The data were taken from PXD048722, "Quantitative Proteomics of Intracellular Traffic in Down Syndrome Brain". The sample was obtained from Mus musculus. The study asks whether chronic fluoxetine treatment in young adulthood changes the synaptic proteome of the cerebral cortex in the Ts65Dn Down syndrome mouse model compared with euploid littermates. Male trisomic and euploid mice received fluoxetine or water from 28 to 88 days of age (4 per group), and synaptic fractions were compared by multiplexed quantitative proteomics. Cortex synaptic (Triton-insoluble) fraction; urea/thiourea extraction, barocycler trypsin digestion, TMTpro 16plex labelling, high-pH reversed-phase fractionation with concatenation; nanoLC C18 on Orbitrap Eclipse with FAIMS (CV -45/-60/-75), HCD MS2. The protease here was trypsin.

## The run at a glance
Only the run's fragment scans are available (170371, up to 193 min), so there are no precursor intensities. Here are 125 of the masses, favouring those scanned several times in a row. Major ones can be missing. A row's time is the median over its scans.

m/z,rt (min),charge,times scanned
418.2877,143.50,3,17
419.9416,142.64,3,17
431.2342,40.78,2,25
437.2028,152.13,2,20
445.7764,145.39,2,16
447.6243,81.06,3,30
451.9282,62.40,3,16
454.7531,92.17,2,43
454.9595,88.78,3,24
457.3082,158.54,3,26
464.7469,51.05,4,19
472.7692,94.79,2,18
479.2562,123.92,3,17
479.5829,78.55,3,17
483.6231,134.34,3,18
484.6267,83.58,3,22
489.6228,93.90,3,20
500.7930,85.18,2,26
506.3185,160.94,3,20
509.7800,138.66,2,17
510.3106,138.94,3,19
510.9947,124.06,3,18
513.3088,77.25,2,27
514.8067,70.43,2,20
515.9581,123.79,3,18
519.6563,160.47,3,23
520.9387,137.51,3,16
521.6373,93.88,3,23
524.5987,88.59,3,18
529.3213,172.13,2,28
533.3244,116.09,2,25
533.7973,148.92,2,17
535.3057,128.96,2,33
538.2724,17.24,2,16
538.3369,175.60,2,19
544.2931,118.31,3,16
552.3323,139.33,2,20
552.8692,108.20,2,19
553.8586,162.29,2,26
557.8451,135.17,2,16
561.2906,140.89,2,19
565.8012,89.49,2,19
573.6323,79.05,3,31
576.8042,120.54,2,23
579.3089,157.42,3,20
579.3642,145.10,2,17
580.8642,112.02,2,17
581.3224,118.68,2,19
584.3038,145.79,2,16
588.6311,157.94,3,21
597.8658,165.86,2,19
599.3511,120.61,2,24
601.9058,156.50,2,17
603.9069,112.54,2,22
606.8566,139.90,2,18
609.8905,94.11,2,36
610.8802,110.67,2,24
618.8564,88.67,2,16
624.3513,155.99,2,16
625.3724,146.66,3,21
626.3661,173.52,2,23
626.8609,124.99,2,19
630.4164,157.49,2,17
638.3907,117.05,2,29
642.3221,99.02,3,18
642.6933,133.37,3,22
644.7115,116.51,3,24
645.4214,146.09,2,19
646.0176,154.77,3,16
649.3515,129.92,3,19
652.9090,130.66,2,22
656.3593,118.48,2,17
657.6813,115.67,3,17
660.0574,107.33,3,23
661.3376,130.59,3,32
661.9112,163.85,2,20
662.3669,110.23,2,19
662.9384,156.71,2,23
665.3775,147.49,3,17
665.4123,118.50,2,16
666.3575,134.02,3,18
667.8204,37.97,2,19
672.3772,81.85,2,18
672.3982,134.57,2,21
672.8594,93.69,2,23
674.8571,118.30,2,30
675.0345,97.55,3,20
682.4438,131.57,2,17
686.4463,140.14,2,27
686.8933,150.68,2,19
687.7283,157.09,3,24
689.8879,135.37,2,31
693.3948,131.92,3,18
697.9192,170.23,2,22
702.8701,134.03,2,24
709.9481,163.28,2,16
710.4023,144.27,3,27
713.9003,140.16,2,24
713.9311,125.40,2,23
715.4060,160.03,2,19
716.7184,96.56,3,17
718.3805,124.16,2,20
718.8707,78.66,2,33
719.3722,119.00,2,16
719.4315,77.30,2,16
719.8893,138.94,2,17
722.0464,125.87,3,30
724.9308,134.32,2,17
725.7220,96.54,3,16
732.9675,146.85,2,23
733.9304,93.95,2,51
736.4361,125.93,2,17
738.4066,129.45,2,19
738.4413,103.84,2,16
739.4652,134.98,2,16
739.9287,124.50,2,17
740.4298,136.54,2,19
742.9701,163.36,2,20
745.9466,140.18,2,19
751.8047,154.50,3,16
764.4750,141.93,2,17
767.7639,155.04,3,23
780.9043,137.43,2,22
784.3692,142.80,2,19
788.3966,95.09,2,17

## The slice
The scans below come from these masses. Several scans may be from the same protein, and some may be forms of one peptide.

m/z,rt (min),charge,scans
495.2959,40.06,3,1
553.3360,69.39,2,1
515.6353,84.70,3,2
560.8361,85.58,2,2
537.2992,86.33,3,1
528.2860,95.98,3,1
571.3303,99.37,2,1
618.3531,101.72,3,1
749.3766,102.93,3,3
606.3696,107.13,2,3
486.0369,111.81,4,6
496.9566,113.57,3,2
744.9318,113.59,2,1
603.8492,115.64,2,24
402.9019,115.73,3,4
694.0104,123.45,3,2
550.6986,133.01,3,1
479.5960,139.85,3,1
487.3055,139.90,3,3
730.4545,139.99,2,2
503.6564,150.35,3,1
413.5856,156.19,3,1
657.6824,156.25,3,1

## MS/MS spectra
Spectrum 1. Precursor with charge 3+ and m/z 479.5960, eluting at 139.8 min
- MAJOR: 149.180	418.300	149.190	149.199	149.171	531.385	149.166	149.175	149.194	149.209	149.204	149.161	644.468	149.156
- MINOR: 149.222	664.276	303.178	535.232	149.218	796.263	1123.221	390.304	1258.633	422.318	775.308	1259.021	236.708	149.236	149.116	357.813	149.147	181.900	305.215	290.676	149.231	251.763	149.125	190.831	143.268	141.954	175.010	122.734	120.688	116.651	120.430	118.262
Interpreted peaks: 303.178 [y2] | 535.232 [y4] | 664.276 [y5] | 418.300 [b1] | 531.385 [b2] | 644.468 [b3] | 775.308 [y6-H2O] | 390.304 [a1] | 305.215 [intact tag]
Rank 1: (+304.21)-LLLEECEQR
Confidence: 99%
Other candidates: -
Source protein: Microtubule-actin cross-linking factor 1, isoforms 1/2/3/4 (Macf1, Q9QXZ0)

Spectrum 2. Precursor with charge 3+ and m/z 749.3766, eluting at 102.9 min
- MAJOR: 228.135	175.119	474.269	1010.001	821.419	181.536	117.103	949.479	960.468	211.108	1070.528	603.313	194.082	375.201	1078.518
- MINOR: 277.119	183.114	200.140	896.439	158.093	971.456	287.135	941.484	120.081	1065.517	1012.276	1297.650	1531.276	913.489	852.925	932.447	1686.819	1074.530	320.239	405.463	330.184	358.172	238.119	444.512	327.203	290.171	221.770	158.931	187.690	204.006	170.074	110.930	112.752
Interpreted peaks: 175.119 [y1] | 375.201 [y3] | 474.269 [y4] | 603.313 [y5] | 821.419 [y7] | 949.479 [y8] | 1078.518 [y9] | 852.925 [y14^2] | 896.439 [y15^2] | 960.468 [y16^2] | 1010.001 [y17^2] | 228.135 [b2] | 327.203 [b3] | 941.484 [b8] | 1297.650 [b11] | 158.093 [y1-NH3] | 287.135 [y2-NH3] | 358.172 [y3-NH3] | 932.447 [y8-NH3] | 1686.819 [y14-H2O] | 1065.517 [y18-NH3^2] | 211.108 [b2-NH3] | 200.140 [a2] | 913.489 [a8] | 277.119 [internal-FE] | 120.081 [Imm-F]
Rank 1: VQVQSNRENLEQAFEVAER
Confidence: 99%
Other candidates: -
Source protein: Microtubule-actin cross-linking factor 1, isoforms 1/2/3/4 (Macf1, Q9QXZ0)

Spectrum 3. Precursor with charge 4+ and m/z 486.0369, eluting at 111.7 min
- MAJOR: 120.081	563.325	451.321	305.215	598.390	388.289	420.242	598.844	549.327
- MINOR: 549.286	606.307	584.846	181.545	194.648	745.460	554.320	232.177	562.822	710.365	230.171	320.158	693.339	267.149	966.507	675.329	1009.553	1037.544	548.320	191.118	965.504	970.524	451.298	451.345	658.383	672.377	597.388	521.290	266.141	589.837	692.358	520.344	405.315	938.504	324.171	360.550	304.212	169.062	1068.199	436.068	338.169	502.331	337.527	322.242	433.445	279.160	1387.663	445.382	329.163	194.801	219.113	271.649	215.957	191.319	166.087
Interpreted peaks: 451.321 [y1] | 598.390 [y2] | 745.460 [y3] | 420.242 [b1] | 549.286 [b2] | 606.307 [b3] | 693.339 [b4] | 563.325 [b5^2] | 598.844 [b6^2] | 672.377 [b7^2] | 675.329 [b4-H2O] | 554.320 [b5-H2O^2] | 589.837 [b6-H2O^2] | 521.290 [a2] | 191.118 [internal-AF-CO] | 219.113 [internal-AF] | 502.331 [internal-SK(+304.21)-H2O] | 520.344 [internal-SK(+304.21)] | 120.081 [Imm-F] | 305.215 [intact tag]
Rank 1: (+304.21)-DEGSK(+304.21)AFFK(+304.21)
Confidence: 99%
Other candidates: -
Source protein: ADP/ATP translocase 2 (Slc25a5, P51881)

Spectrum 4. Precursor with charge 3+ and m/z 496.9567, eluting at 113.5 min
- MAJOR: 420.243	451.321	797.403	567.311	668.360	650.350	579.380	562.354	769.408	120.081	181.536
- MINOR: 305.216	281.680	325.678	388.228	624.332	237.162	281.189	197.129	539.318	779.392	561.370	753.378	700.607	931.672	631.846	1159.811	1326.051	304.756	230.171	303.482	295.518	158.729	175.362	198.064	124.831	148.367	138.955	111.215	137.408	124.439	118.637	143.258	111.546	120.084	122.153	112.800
Interpreted peaks: 451.321 [y1] | 579.380 [y2] | 420.243 [b1] | 567.311 [b2] | 668.360 [b3] | 797.403 [b4] | 561.370 [y2-H2O] | 562.354 [y2-NH3] | 281.680 [y2-NH3^2] | 650.350 [b3-H2O] | 779.392 [b4-H2O] | 539.318 [a2] | 769.408 [a4] | 120.081 [Imm-F] | 305.216 [intact tag]
Rank 1: (+304.21)-DFTELQK(+304.21)
Confidence: 99%
Other candidates: -
Source protein: Microtubule-actin cross-linking factor 1, isoforms 1/2/3/4 (Macf1, Q9QXZ0)

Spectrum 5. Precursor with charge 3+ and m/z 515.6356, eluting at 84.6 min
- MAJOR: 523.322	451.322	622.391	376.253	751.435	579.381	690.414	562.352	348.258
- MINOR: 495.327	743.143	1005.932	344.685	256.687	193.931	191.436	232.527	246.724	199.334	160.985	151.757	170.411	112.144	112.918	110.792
Interpreted peaks: 451.322 [y1] | 579.381 [y2] | 376.253 [b1] | 523.322 [b2] | 622.391 [b3] | 751.435 [b4] | 562.352 [y2-NH3] | 690.414 [y3-NH3] | 348.258 [a1] | 495.327 [a2]
Rank 1: (+304.21)-AFVESQQK(+304.21)
Confidence: 99%
Other candidates: -
Source protein: Microtubule-actin cross-linking factor 1, isoforms 1/2/3/4 (Macf1, Q9QXZ0)

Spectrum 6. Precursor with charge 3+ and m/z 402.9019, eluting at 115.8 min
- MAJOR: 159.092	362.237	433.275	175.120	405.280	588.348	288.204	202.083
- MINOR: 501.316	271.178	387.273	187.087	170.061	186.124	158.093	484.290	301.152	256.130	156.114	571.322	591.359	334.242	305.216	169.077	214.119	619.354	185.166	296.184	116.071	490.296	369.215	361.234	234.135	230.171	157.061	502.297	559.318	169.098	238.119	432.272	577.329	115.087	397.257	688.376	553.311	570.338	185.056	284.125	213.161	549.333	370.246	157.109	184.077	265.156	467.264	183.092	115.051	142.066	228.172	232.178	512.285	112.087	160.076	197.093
Interpreted peaks: 175.120 [y1] | 288.204 [y2] | 387.273 [y3] | 501.316 [y4] | 588.348 [y5] | 362.237 [b1] | 433.275 [b2] | 619.354 [b3] | 157.109 [y1-H2O] | 158.093 [y1-NH3] | 271.178 [y2-NH3] | 370.246 [y3-NH3] | 484.290 [y4-NH3] | 570.338 [y5-H2O] | 571.322 [y5-NH3] | 688.376 [b4-H2O] | 334.242 [a1] | 405.280 [a2] | 591.359 [a3] | 185.166 [internal-VL-CO] | 186.124 [internal-NV-CO] | 202.083 [internal-SN] | 213.161 [internal-VL] | 214.119 [internal-NV] | 301.152 [internal-SNV] | 112.087 [Imm-R-NH3] | 159.092 [Imm-W] | 305.216 [intact tag]
Rank 1: (+304.21)-GAWSNVLR
Confidence: 99%
Other candidates: -
Source protein: ADP/ATP translocase 2 (Slc25a5, P51881) (or a close relative)

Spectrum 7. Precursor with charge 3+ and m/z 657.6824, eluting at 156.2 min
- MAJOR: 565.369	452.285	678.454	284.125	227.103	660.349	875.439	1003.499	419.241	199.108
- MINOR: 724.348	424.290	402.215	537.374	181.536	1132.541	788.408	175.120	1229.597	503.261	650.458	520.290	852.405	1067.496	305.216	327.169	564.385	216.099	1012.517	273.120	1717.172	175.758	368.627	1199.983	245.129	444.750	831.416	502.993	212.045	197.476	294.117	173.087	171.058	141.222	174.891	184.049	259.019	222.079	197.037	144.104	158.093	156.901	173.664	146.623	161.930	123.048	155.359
Interpreted peaks: 175.120 [y1] | 419.241 [y3] | 520.290 [y4] | 724.348 [y6] | 852.405 [y7] | 1067.496 [y10] | 452.285 [b1] | 565.369 [b2] | 678.454 [b3] | 158.093 [y1-NH3] | 402.215 [y3-NH3] | 503.261 [y4-NH3] | 660.349 [y6-CH4SO] | 788.408 [y7-CH4SO] | 875.439 [y8-CH4SO] | 1003.499 [y10-CH4SO] | 1132.541 [y11-CH4SO] | 1229.597 [y12-CH4SO] | 424.290 [a1] | 537.374 [a2] | 650.458 [a3] | 199.108 [internal-TP] | 216.099 [internal-SQ] | 227.103 [internal-PE] | 245.129 [internal-PF] | 273.120 [internal-SQG] | 284.125 [internal-PEG] | 305.216 [intact tag]
Rank 1: (+304.21)-FILPEGASQGM(+15.99)TPFR
Confidence: 99%
Other candidates: -
Source protein: Microtubule-actin cross-linking factor 1, isoforms 1/2/3/4 (Macf1, Q9QXZ0)

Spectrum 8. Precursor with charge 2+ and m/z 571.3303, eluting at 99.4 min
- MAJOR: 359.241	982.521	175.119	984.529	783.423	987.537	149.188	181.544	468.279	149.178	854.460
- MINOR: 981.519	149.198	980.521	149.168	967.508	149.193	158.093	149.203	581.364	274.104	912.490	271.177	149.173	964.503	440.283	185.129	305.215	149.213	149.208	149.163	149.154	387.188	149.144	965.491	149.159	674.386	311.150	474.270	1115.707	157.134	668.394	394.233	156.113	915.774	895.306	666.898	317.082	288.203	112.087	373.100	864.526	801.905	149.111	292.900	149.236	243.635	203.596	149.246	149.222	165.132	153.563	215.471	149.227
Interpreted peaks: 175.119 [y1] | 288.203 [y2] | 359.241 [y3] | 474.270 [y4] | 674.386 [y6] | 468.279 [b1] | 581.364 [b2] | 668.394 [b3] | 783.423 [b4] | 854.460 [b5] | 158.093 [y1-NH3] | 271.177 [y2-NH3] | 440.283 [a1] | 274.104 [internal-SDA] | 387.188 [internal-ISDA] | 112.087 [Imm-R-NH3] | 305.215 [intact tag]
Rank 1: (+304.21)-YISDALR
Confidence: 80%
Other candidates: (+304.21)-YLSDALR (20%)
The I/L forms fit the peaks equally well.
Source protein: Microtubule-actin cross-linking factor 1, isoforms 1/2/3/4 (Macf1, Q9QXZ0) (or a close relative)

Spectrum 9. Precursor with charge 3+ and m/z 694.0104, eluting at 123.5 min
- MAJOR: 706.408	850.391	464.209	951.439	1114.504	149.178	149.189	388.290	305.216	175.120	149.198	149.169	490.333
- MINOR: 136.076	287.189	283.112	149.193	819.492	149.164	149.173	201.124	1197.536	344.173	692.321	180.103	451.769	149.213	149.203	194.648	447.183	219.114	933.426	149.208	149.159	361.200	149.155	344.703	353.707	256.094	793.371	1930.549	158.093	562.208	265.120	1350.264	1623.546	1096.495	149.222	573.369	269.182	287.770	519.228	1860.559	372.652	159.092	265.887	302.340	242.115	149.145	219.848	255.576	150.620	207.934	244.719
Interpreted peaks: 175.120 [y1] | 361.200 [y2] | 464.209 [y3] | 692.321 [y5] | 793.371 [y6] | 850.391 [y7] | 951.439 [y8] | 1114.504 [y9] | 490.333 [b2] | 706.408 [b4] | 353.707 [b4^2] | 819.492 [b5] | 158.093 [y1-NH3] | 344.173 [y2-NH3] | 447.183 [y3-NH3] | 562.208 [y4-NH3] | 933.426 [y8-H2O] | 1096.495 [y9-H2O] | 1197.536 [y10-CH4SO] | 573.369 [b3-H2O] | 287.189 [b3-H2O^2] | 344.703 [b4-H2O^2] | 265.120 [internal-YT] | 136.076 [Imm-Y] | 159.092 [Imm-W] | 305.216 [intact tag]
Rank 1: (+304.21)-KGTDIM(+15.99)YTGTLDCWR
Confidence: 75%
Other candidates: K(+304.21)GTDIM(+15.99)YTGTLDCWR (20%)
Positional isomers that this scan does not fully resolve.
Source protein: ADP/ATP translocase 2 (Slc25a5, P51881)

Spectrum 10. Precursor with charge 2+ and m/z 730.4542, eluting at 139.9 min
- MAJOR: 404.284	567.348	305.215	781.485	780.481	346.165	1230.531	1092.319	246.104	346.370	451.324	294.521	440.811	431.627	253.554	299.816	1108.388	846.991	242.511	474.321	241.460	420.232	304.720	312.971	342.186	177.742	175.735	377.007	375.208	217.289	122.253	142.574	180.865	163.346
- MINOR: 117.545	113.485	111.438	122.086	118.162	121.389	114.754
Interpreted peaks: 451.324 [y1] | 780.481 [y4] | 404.284 [b1] | 567.348 [b2] | 305.215 [intact tag]
Rank 1: (+304.21)-VYISELK(+304.21)
Confidence: 90%
Other candidates: -
Source protein: Microtubule-actin cross-linking factor 1, isoforms 1/2/3/4 (Macf1, Q9QXZ0)

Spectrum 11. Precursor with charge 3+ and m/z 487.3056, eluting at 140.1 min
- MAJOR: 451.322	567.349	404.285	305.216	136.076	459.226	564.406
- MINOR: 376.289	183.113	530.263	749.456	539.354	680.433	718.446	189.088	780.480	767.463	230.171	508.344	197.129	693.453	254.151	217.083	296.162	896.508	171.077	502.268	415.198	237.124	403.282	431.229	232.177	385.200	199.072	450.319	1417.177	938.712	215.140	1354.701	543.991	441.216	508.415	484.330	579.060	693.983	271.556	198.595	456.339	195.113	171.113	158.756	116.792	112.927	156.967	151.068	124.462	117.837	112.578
Same neutral mass as scan 10, at another charge and at about the same time. The peaks in common include scan 10's b1, b2, y1 and y4.
Interpreted peaks: 451.322 [y1] | 564.406 [y2] | 693.453 [y3] | 780.480 [y4] | 404.285 [b1] | 567.349 [b2] | 680.433 [b3] | 767.463 [b4] | 896.508 [b5] | 749.456 [b4-H2O] | 376.289 [a1] | 539.354 [a2] | 189.088 [internal-SE-CO] | 199.072 [internal-SE-H2O] | 217.083 [internal-SE] | 136.076 [Imm-Y] | 305.216 [intact tag]
Rank 1: (+304.21)-VYISELK(+304.21)
Confidence: 99%
Other candidates: -
Source protein: Microtubule-actin cross-linking factor 1, isoforms 1/2/3/4 (Macf1, Q9QXZ0)

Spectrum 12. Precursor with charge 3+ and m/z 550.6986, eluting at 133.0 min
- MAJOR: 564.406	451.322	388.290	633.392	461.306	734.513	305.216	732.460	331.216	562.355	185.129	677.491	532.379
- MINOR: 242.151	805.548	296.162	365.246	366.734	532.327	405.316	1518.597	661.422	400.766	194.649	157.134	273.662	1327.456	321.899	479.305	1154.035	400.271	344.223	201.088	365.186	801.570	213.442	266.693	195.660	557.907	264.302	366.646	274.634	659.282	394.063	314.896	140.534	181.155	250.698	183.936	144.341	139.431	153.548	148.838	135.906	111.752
Interpreted peaks: 451.322 [y1] | 564.406 [y2] | 677.491 [y3] | 734.513 [y4] | 805.548 [y5] | 532.379 [b2] | 266.693 [b2^2] | 661.422 [b3] | 331.216 [b3^2] | 732.460 [b4] | 366.734 [b4^2] | 242.151 [internal-LAG] | 633.392 [internal-K(+304.21)EA] | 305.216 [intact tag]
Rank 1: VK(+304.21)EALAGLLK(+304.21)
Confidence: 99%
Other candidates: -
Source protein: Microtubule-actin cross-linking factor 1, isoforms 1/2/3/4 (Macf1, Q9QXZ0)

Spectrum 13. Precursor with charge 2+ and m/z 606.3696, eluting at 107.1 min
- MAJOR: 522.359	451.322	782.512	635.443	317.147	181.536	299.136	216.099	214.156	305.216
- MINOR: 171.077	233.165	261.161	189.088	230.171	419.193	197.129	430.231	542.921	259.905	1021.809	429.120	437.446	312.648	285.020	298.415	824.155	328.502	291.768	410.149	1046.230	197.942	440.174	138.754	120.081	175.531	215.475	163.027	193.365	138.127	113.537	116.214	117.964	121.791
Interpreted peaks: 451.322 [y1] | 522.359 [y2] | 635.443 [y3] | 782.512 [y4] | 189.088 [b2] | 317.147 [b3] | 430.231 [b4] | 171.077 [b2-H2O] | 299.136 [b3-H2O] | 216.099 [internal-SQ] | 233.165 [internal-IF-CO] | 261.161 [internal-IF] | 120.081 [Imm-F] | 305.216 [intact tag]
Rank 1: TSQIFLAK(+304.21)
Confidence: 99%
Other candidates: -
Source protein: Microtubule-actin cross-linking factor 1, isoforms 1/2/3/4 (Macf1, Q9QXZ0)

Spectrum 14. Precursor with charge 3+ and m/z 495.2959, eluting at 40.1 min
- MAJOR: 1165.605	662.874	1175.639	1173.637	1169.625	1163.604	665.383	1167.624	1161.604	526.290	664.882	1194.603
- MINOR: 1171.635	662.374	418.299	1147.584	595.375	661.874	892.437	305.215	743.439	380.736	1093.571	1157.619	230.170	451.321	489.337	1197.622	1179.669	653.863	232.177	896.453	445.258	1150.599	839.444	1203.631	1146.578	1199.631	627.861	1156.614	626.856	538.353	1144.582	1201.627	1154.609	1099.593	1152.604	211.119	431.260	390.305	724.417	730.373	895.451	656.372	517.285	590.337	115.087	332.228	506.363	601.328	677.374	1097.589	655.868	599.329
Interpreted peaks: 451.321 [y1] | 538.353 [y2] | 595.375 [y3] | 724.417 [y4] | 839.444 [y5] | 418.299 [b1] | 489.337 [b2] | 380.736 [b4^2] | 445.258 [b5^2] | 517.285 [b7^2] | 743.439 [b4-NH3] | 390.305 [a1] | 305.215 [intact tag]
Rank 1: (+304.21)-IARDEGSK(+304.21)
Confidence: 90%
Other candidates: -
Source protein: ADP/ATP translocase 2 (Slc25a5, P51881)

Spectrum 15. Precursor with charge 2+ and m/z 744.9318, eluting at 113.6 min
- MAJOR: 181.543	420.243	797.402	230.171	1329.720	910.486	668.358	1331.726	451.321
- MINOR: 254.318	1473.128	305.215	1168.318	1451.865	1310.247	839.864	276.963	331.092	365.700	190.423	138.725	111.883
Same neutral mass as scan 4, at another charge and at about the same time. Shared peaks include that scan's b1, b3, b4 and y1.
Interpreted peaks: 451.321 [y1] | 420.243 [b1] | 668.358 [b3] | 797.402 [b4] | 910.486 [b5] | 305.215 [intact tag]
Rank 1: (+304.21)-DFTELQK(+304.21)
Confidence: 99%
Other candidates: -
Source protein: Microtubule-actin cross-linking factor 1, isoforms 1/2/3/4 (Macf1, Q9QXZ0)

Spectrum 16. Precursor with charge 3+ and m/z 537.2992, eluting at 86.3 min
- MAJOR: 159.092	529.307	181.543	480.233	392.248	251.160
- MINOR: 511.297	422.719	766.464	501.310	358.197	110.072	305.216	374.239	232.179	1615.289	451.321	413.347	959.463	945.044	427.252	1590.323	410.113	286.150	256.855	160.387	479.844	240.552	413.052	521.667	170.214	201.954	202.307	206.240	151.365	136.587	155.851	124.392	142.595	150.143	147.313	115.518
Interpreted peaks: 451.321 [y1] | 766.464 [y4] | 392.248 [b1] | 529.307 [b2] | 358.197 [b3^2] | 422.719 [b4^2] | 959.463 [b5] | 480.233 [b5^2] | 511.297 [b2-H2O] | 501.310 [a2] | 110.072 [Imm-H] | 159.092 [Imm-W] | 305.216 [intact tag]
Rank 1: (+304.21)-SHWEDLSK(+304.21)
Confidence: 99%
Other candidates: -
Source protein: Microtubule-actin cross-linking factor 1, isoforms 1/2/3/4 (Macf1, Q9QXZ0)

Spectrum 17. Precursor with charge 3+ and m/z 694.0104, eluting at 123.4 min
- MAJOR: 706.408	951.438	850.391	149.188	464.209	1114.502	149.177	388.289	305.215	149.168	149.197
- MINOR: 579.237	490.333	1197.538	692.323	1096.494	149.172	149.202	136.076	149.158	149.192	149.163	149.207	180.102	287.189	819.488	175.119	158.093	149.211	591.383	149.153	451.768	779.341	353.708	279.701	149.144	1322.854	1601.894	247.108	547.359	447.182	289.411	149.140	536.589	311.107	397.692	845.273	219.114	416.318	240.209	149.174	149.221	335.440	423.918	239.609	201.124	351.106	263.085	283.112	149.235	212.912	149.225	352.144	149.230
Interpreted peaks: 175.119 [y1] | 464.209 [y3] | 579.237 [y4] | 692.323 [y5] | 850.391 [y7] | 951.438 [y8] | 1114.502 [y9] | 490.333 [b2] | 591.383 [b3] | 706.408 [b4] | 353.708 [b4^2] | 819.488 [b5] | 158.093 [y1-NH3] | 447.182 [y3-NH3] | 1096.494 [y9-H2O] | 1197.538 [y10-CH4SO] | 287.189 [b3-H2O^2] | 283.112 [internal-M(+15.99)Y-CO] | 311.107 [internal-M(+15.99)Y] | 136.076 [Imm-Y] | 305.215 [intact tag]
Rank 1: K(+304.21)GTDIM(+15.99)YTGTLDCWR
Confidence: 85%
Other candidates: (+304.21)-KGTDIM(+15.99)YTGTLDCWR (15%)
Positional isomers that this scan does not fully resolve.
Source protein: ADP/ATP translocase 2 (Slc25a5, P51881)

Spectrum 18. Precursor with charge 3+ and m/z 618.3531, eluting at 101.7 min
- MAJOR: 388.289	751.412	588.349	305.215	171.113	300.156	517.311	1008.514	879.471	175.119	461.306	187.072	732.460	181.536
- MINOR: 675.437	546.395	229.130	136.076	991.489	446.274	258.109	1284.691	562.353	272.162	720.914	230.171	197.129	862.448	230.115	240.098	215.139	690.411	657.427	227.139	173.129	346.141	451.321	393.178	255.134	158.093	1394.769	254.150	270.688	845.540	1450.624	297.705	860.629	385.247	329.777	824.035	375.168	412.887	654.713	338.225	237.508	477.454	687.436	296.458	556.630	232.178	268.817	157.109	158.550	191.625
Interpreted peaks: 175.119 [y1] | 446.274 [y4] | 517.311 [y5] | 588.349 [y6] | 751.412 [y7] | 879.471 [y8] | 1008.514 [y9] | 720.914 [y10^2] | 171.113 [b2] | 300.156 [b3] | 845.540 [b5] | 157.109 [y1-H2O] | 158.093 [y1-NH3] | 229.130 [y2-NH3] | 862.448 [y8-NH3] | 991.489 [y9-NH3] | 272.162 [a3] | 187.072 [internal-GE] | 230.115 [internal-AAS] | 240.098 [internal-EQ-H2O] | 258.109 [internal-EQ] | 393.178 [internal-YAAS] | 546.395 [internal-LK(+304.21)] | 562.353 [internal-K(+304.21)E] | 657.427 [internal-ELK(+304.21)-H2O] | 675.437 [internal-ELK(+304.21)] | 690.411 [internal-K(+304.21)EQ] | 732.460 [internal-GELK(+304.21)] | 136.076 [Imm-Y] | 305.215 [intact tag]
Rank 1: LGELK(+304.21)EQYAASLAR
Confidence: 99%
Other candidates: -
Source protein: Microtubule-actin cross-linking factor 1, isoforms 1/2/3/4 (Macf1, Q9QXZ0)

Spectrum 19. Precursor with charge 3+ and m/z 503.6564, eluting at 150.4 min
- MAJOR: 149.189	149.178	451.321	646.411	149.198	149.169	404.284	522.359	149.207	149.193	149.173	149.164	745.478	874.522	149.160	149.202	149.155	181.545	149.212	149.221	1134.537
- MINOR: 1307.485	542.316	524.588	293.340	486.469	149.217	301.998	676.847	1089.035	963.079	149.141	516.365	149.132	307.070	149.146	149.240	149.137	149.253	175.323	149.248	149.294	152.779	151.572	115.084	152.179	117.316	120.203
Interpreted peaks: 451.321 [y1] | 522.359 [y2] | 404.284 [b1] | 646.411 [b3] | 745.478 [b4] | 874.522 [b5]
Rank 1: (+304.21)-VIEVELAK(+304.21)
Confidence: 95%
Other candidates: -
Source protein: Microtubule-actin cross-linking factor 1, isoforms 1/2/3/4 (Macf1, Q9QXZ0)

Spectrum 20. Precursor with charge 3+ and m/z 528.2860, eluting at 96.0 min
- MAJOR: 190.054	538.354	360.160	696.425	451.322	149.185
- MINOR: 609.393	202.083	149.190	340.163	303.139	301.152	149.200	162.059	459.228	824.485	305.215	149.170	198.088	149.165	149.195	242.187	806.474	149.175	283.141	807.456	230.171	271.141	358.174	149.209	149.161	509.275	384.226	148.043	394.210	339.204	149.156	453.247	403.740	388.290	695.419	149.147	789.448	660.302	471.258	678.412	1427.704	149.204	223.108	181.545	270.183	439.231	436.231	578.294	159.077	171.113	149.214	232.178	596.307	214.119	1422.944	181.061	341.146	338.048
Interpreted peaks: 451.322 [y1] | 538.354 [y2] | 609.393 [y3] | 696.425 [y4] | 824.485 [y5] | 190.054 [b1] | 303.139 [b2] | 360.160 [b3] | 459.228 [b4] | 660.302 [b6] | 678.412 [y4-H2O] | 806.474 [y5-H2O] | 807.456 [y5-NH3] | 403.740 [y5-H2O^2] | 509.275 [b5-CH4SO] | 596.307 [b6-CH4SO] | 162.059 [a1] | 159.077 [internal-SA] | 171.113 [internal-IG] | 202.083 [internal-NS] | 214.119 [internal-VN] | 270.183 [internal-IGV] | 271.141 [internal-GVN] | 283.141 [internal-VNS-H2O] | 301.152 [internal-VNS] | 358.174 [internal-GVNS] | 384.226 [internal-IGVN] | 305.215 [intact tag]
Rank 1: (+42.01)-M(+15.99)IGVNSVQSASK(+304.21)
Confidence: 99%
Other candidates: -
Source protein: Pleckstrin and Sec7 domain containing 3 (Psd3, Q8C0E9)

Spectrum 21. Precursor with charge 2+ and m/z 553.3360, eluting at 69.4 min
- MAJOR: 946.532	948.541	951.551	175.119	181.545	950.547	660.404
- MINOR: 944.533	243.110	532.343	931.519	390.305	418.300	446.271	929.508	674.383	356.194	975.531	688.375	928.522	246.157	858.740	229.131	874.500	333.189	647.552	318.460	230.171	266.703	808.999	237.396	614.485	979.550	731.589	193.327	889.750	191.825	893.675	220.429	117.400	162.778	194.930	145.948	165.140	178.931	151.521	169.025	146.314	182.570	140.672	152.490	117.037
Interpreted peaks: 175.119 [y1] | 246.157 [y2] | 333.189 [y3] | 446.271 [y4] | 688.375 [y6] | 418.300 [b1] | 532.343 [b2] | 660.404 [b3] | 229.131 [y2-NH3] | 390.305 [a1] | 356.194 [internal-NQL]
Rank 1: (+304.21)-INQLSAR
Confidence: 98%
Other candidates: -
Source protein: Microtubule-actin cross-linking factor 1, isoforms 1/2/3/4 (Macf1, Q9QXZ0)

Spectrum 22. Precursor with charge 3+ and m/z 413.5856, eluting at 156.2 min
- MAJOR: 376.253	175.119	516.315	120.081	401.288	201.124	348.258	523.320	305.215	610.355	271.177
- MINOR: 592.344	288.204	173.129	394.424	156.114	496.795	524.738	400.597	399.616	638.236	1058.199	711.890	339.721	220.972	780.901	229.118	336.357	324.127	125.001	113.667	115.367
Interpreted peaks: 175.119 [y1] | 288.204 [y2] | 401.288 [y3] | 516.315 [y4] | 376.253 [b1] | 523.320 [b2] | 610.355 [b3] | 271.177 [y2-NH3] | 592.344 [b3-H2O] | 348.258 [a1] | 173.129 [internal-SI-CO] | 201.124 [internal-SI] | 229.118 [internal-ID] | 120.081 [Imm-F] | 305.215 [intact tag]
Rank 1: (+304.21)-AFSIDIIR
Confidence: 99%
Other candidates: -
Source protein: Microtubule-actin cross-linking factor 1, isoforms 1/2/3/4 (Macf1, Q9QXZ0)

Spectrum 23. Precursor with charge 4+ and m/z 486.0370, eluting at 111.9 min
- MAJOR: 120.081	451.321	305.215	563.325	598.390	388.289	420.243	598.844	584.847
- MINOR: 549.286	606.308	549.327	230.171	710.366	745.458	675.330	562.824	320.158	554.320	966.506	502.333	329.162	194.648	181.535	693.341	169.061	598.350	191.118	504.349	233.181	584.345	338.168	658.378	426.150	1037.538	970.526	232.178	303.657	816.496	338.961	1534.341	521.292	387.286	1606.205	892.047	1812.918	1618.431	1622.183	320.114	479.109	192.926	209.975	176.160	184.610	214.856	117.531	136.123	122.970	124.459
The same precursor as scan 3 and at about the same time. Recurring here: that scan's b2, b3, b4, b5^2, b6^2, y1, y2 and y3.
Interpreted peaks: 451.321 [y1] | 598.390 [y2] | 745.458 [y3] | 816.496 [y4] | 420.243 [b1] | 549.286 [b2] | 606.308 [b3] | 693.341 [b4] | 563.325 [b5^2] | 598.844 [b6^2] | 675.330 [b4-H2O] | 554.320 [b5-H2O^2] | 521.292 [a2] | 504.349 [internal-K(+304.21)A] | 120.081 [Imm-F] | 305.215 [intact tag]
Rank 1: (+304.21)-DEGSK(+304.21)AFFK(+304.21)
Confidence: 99%
Other candidates: -
Source protein: ADP/ATP translocase 2 (Slc25a5, P51881)

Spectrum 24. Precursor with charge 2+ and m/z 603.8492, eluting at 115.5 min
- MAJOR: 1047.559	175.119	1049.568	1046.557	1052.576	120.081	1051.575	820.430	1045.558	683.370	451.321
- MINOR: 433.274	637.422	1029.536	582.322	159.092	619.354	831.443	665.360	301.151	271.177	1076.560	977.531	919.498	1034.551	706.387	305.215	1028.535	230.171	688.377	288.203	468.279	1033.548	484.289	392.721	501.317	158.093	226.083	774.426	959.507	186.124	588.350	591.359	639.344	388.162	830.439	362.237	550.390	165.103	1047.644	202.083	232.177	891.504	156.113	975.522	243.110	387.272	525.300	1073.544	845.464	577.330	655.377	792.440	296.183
Same neutral mass as scan 6, at another charge and at about the same time. Recurring here: that scan's b1, b2, b3, y1, y2, y3, y4 and y5.
Interpreted peaks: 175.119 [y1] | 288.203 [y2] | 387.272 [y3] | 501.317 [y4] | 588.350 [y5] | 774.426 [y6] | 845.464 [y7] | 362.237 [b1] | 433.274 [b2] | 619.354 [b3] | 706.387 [b4] | 820.430 [b5] | 919.498 [b6] | 158.093 [y1-NH3] | 271.177 [y2-NH3] | 484.289 [y4-NH3] | 688.377 [b4-H2O] | 591.359 [a3] | 792.440 [a5] | 891.504 [a6] | 301.151 [internal-SNV] | 388.162 [internal-WSN] | 159.092 [Imm-W] | 305.215 [intact tag]
Rank 1: (+304.21)-GAWSNVLR
Confidence: 99%
Other candidates: -
Source protein: ADP/ATP translocase 2 (Slc25a5, P51881) (or a close relative)
Apparently also in the isolation window: (+304.21)-YGGTFQNVSVK(+304.21), charge 3, m/z 603.34; its peaks: 451.321 [y1] | 525.300 [b2] | 550.390 [y2] | 582.322 [b3] | 637.422 [y3] | 683.370 [b4] | 830.439 [b5]

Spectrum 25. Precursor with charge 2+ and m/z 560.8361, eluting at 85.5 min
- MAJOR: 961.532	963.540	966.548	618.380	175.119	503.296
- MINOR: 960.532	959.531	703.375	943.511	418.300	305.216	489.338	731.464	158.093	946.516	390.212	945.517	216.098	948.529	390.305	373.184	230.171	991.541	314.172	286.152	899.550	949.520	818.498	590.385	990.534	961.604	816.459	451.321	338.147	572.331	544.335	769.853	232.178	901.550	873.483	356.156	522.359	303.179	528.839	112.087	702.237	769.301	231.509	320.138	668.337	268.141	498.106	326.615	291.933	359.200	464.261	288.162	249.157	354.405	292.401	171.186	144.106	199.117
Interpreted peaks: 175.119 [y1] | 303.179 [y2] | 390.212 [y3] | 503.296 [y4] | 703.375 [y6] | 418.300 [b1] | 489.338 [b2] | 618.380 [b3] | 731.464 [b4] | 818.498 [b5] | 158.093 [y1-NH3] | 286.152 [y2-NH3] | 373.184 [y3-NH3] | 390.305 [a1] | 590.385 [a3] | 314.172 [internal-AEL] | 112.087 [Imm-R-NH3] | 305.216 [intact tag]
Rank 1: (+304.21)-LAELSQR
Confidence: 98%
Other candidates: -
Source protein: Microtubule-actin cross-linking factor 1, isoforms 1/2/3/4 (Macf1, Q9QXZ0)

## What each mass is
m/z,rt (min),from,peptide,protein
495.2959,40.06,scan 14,(+304.21)-IARDEGSK(+304.21),Slc25a5
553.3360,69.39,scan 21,(+304.21)-INQLSAR,Macf1
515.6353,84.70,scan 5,(+304.21)-AFVESQQK(+304.21),Macf1
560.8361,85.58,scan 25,(+304.21)-LAELSQR,Macf1
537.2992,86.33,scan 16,(+304.21)-SHWEDLSK(+304.21),Macf1
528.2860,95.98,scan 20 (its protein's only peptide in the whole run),(+42.01)-M(+15.99)IGVNSVQSASK(+304.21),Psd3 (rests on one peptide)
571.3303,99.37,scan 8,(+304.21)-YISDALR (I or L uncertain),Macf1 (or a close relative)
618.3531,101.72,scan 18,LGELK(+304.21)EQYAASLAR,Macf1
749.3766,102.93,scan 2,VQVQSNRENLEQAFEVAER,Macf1
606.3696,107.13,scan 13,TSQIFLAK(+304.21),Macf1
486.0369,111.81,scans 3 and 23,(+304.21)-DEGSK(+304.21)AFFK(+304.21),Slc25a5
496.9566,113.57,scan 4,(+304.21)-DFTELQK(+304.21),Macf1
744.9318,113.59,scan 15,(+304.21)-DFTELQK(+304.21),Macf1
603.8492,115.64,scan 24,(+304.21)-GAWSNVLR,Slc25a5 (or a close relative)
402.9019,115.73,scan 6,(+304.21)-GAWSNVLR,Slc25a5 (or a close relative)
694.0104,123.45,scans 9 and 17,K(+304.21)GTDIM(+15.99)YTGTLDCWR (site uncertain),Slc25a5
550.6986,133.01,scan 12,VK(+304.21)EALAGLLK(+304.21),Macf1
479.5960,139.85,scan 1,(+304.21)-LLLEECEQR,Macf1
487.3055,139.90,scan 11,(+304.21)-VYISELK(+304.21),Macf1
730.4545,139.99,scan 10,(+304.21)-VYISELK(+304.21),Macf1
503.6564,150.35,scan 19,(+304.21)-VIEVELAK(+304.21),Macf1
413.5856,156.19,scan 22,(+304.21)-AFSIDIIR,Macf1
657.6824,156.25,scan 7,(+304.21)-FILPEGASQGM(+15.99)TPFR,Macf1

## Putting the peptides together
- Scans 1, 2, 4, 5, 7, 8, 10, 11, 12, 13, 15, 16, 18, 19, 21, 22 and 25: 15 peptides of Microtubule-actin cross-linking factor 1, isoforms 1/2/3/4 (Macf1, Q9QXZ0). These scans cover residues 246-264, 1048-1054, 1058-1066, 1359-1366, 1405-1411, 1487-1494, 3818-3831, 4157-4163, 4269-4275, 4489-4498, 4846-4853, 5675-5682, 6214-6221, 6945-6951 and 7168-7182 of its 7354 residues. 1 of the peptides could also come from a close relative.
- Scans 3, 6, 9, 14, 17, 23 and 24: 4 peptides of ADP/ATP translocase 2 (Slc25a5, P51881). These scans cover residues 245-259 and 261-280 of its 298 residues. 1 of the peptides could also come from a close relative.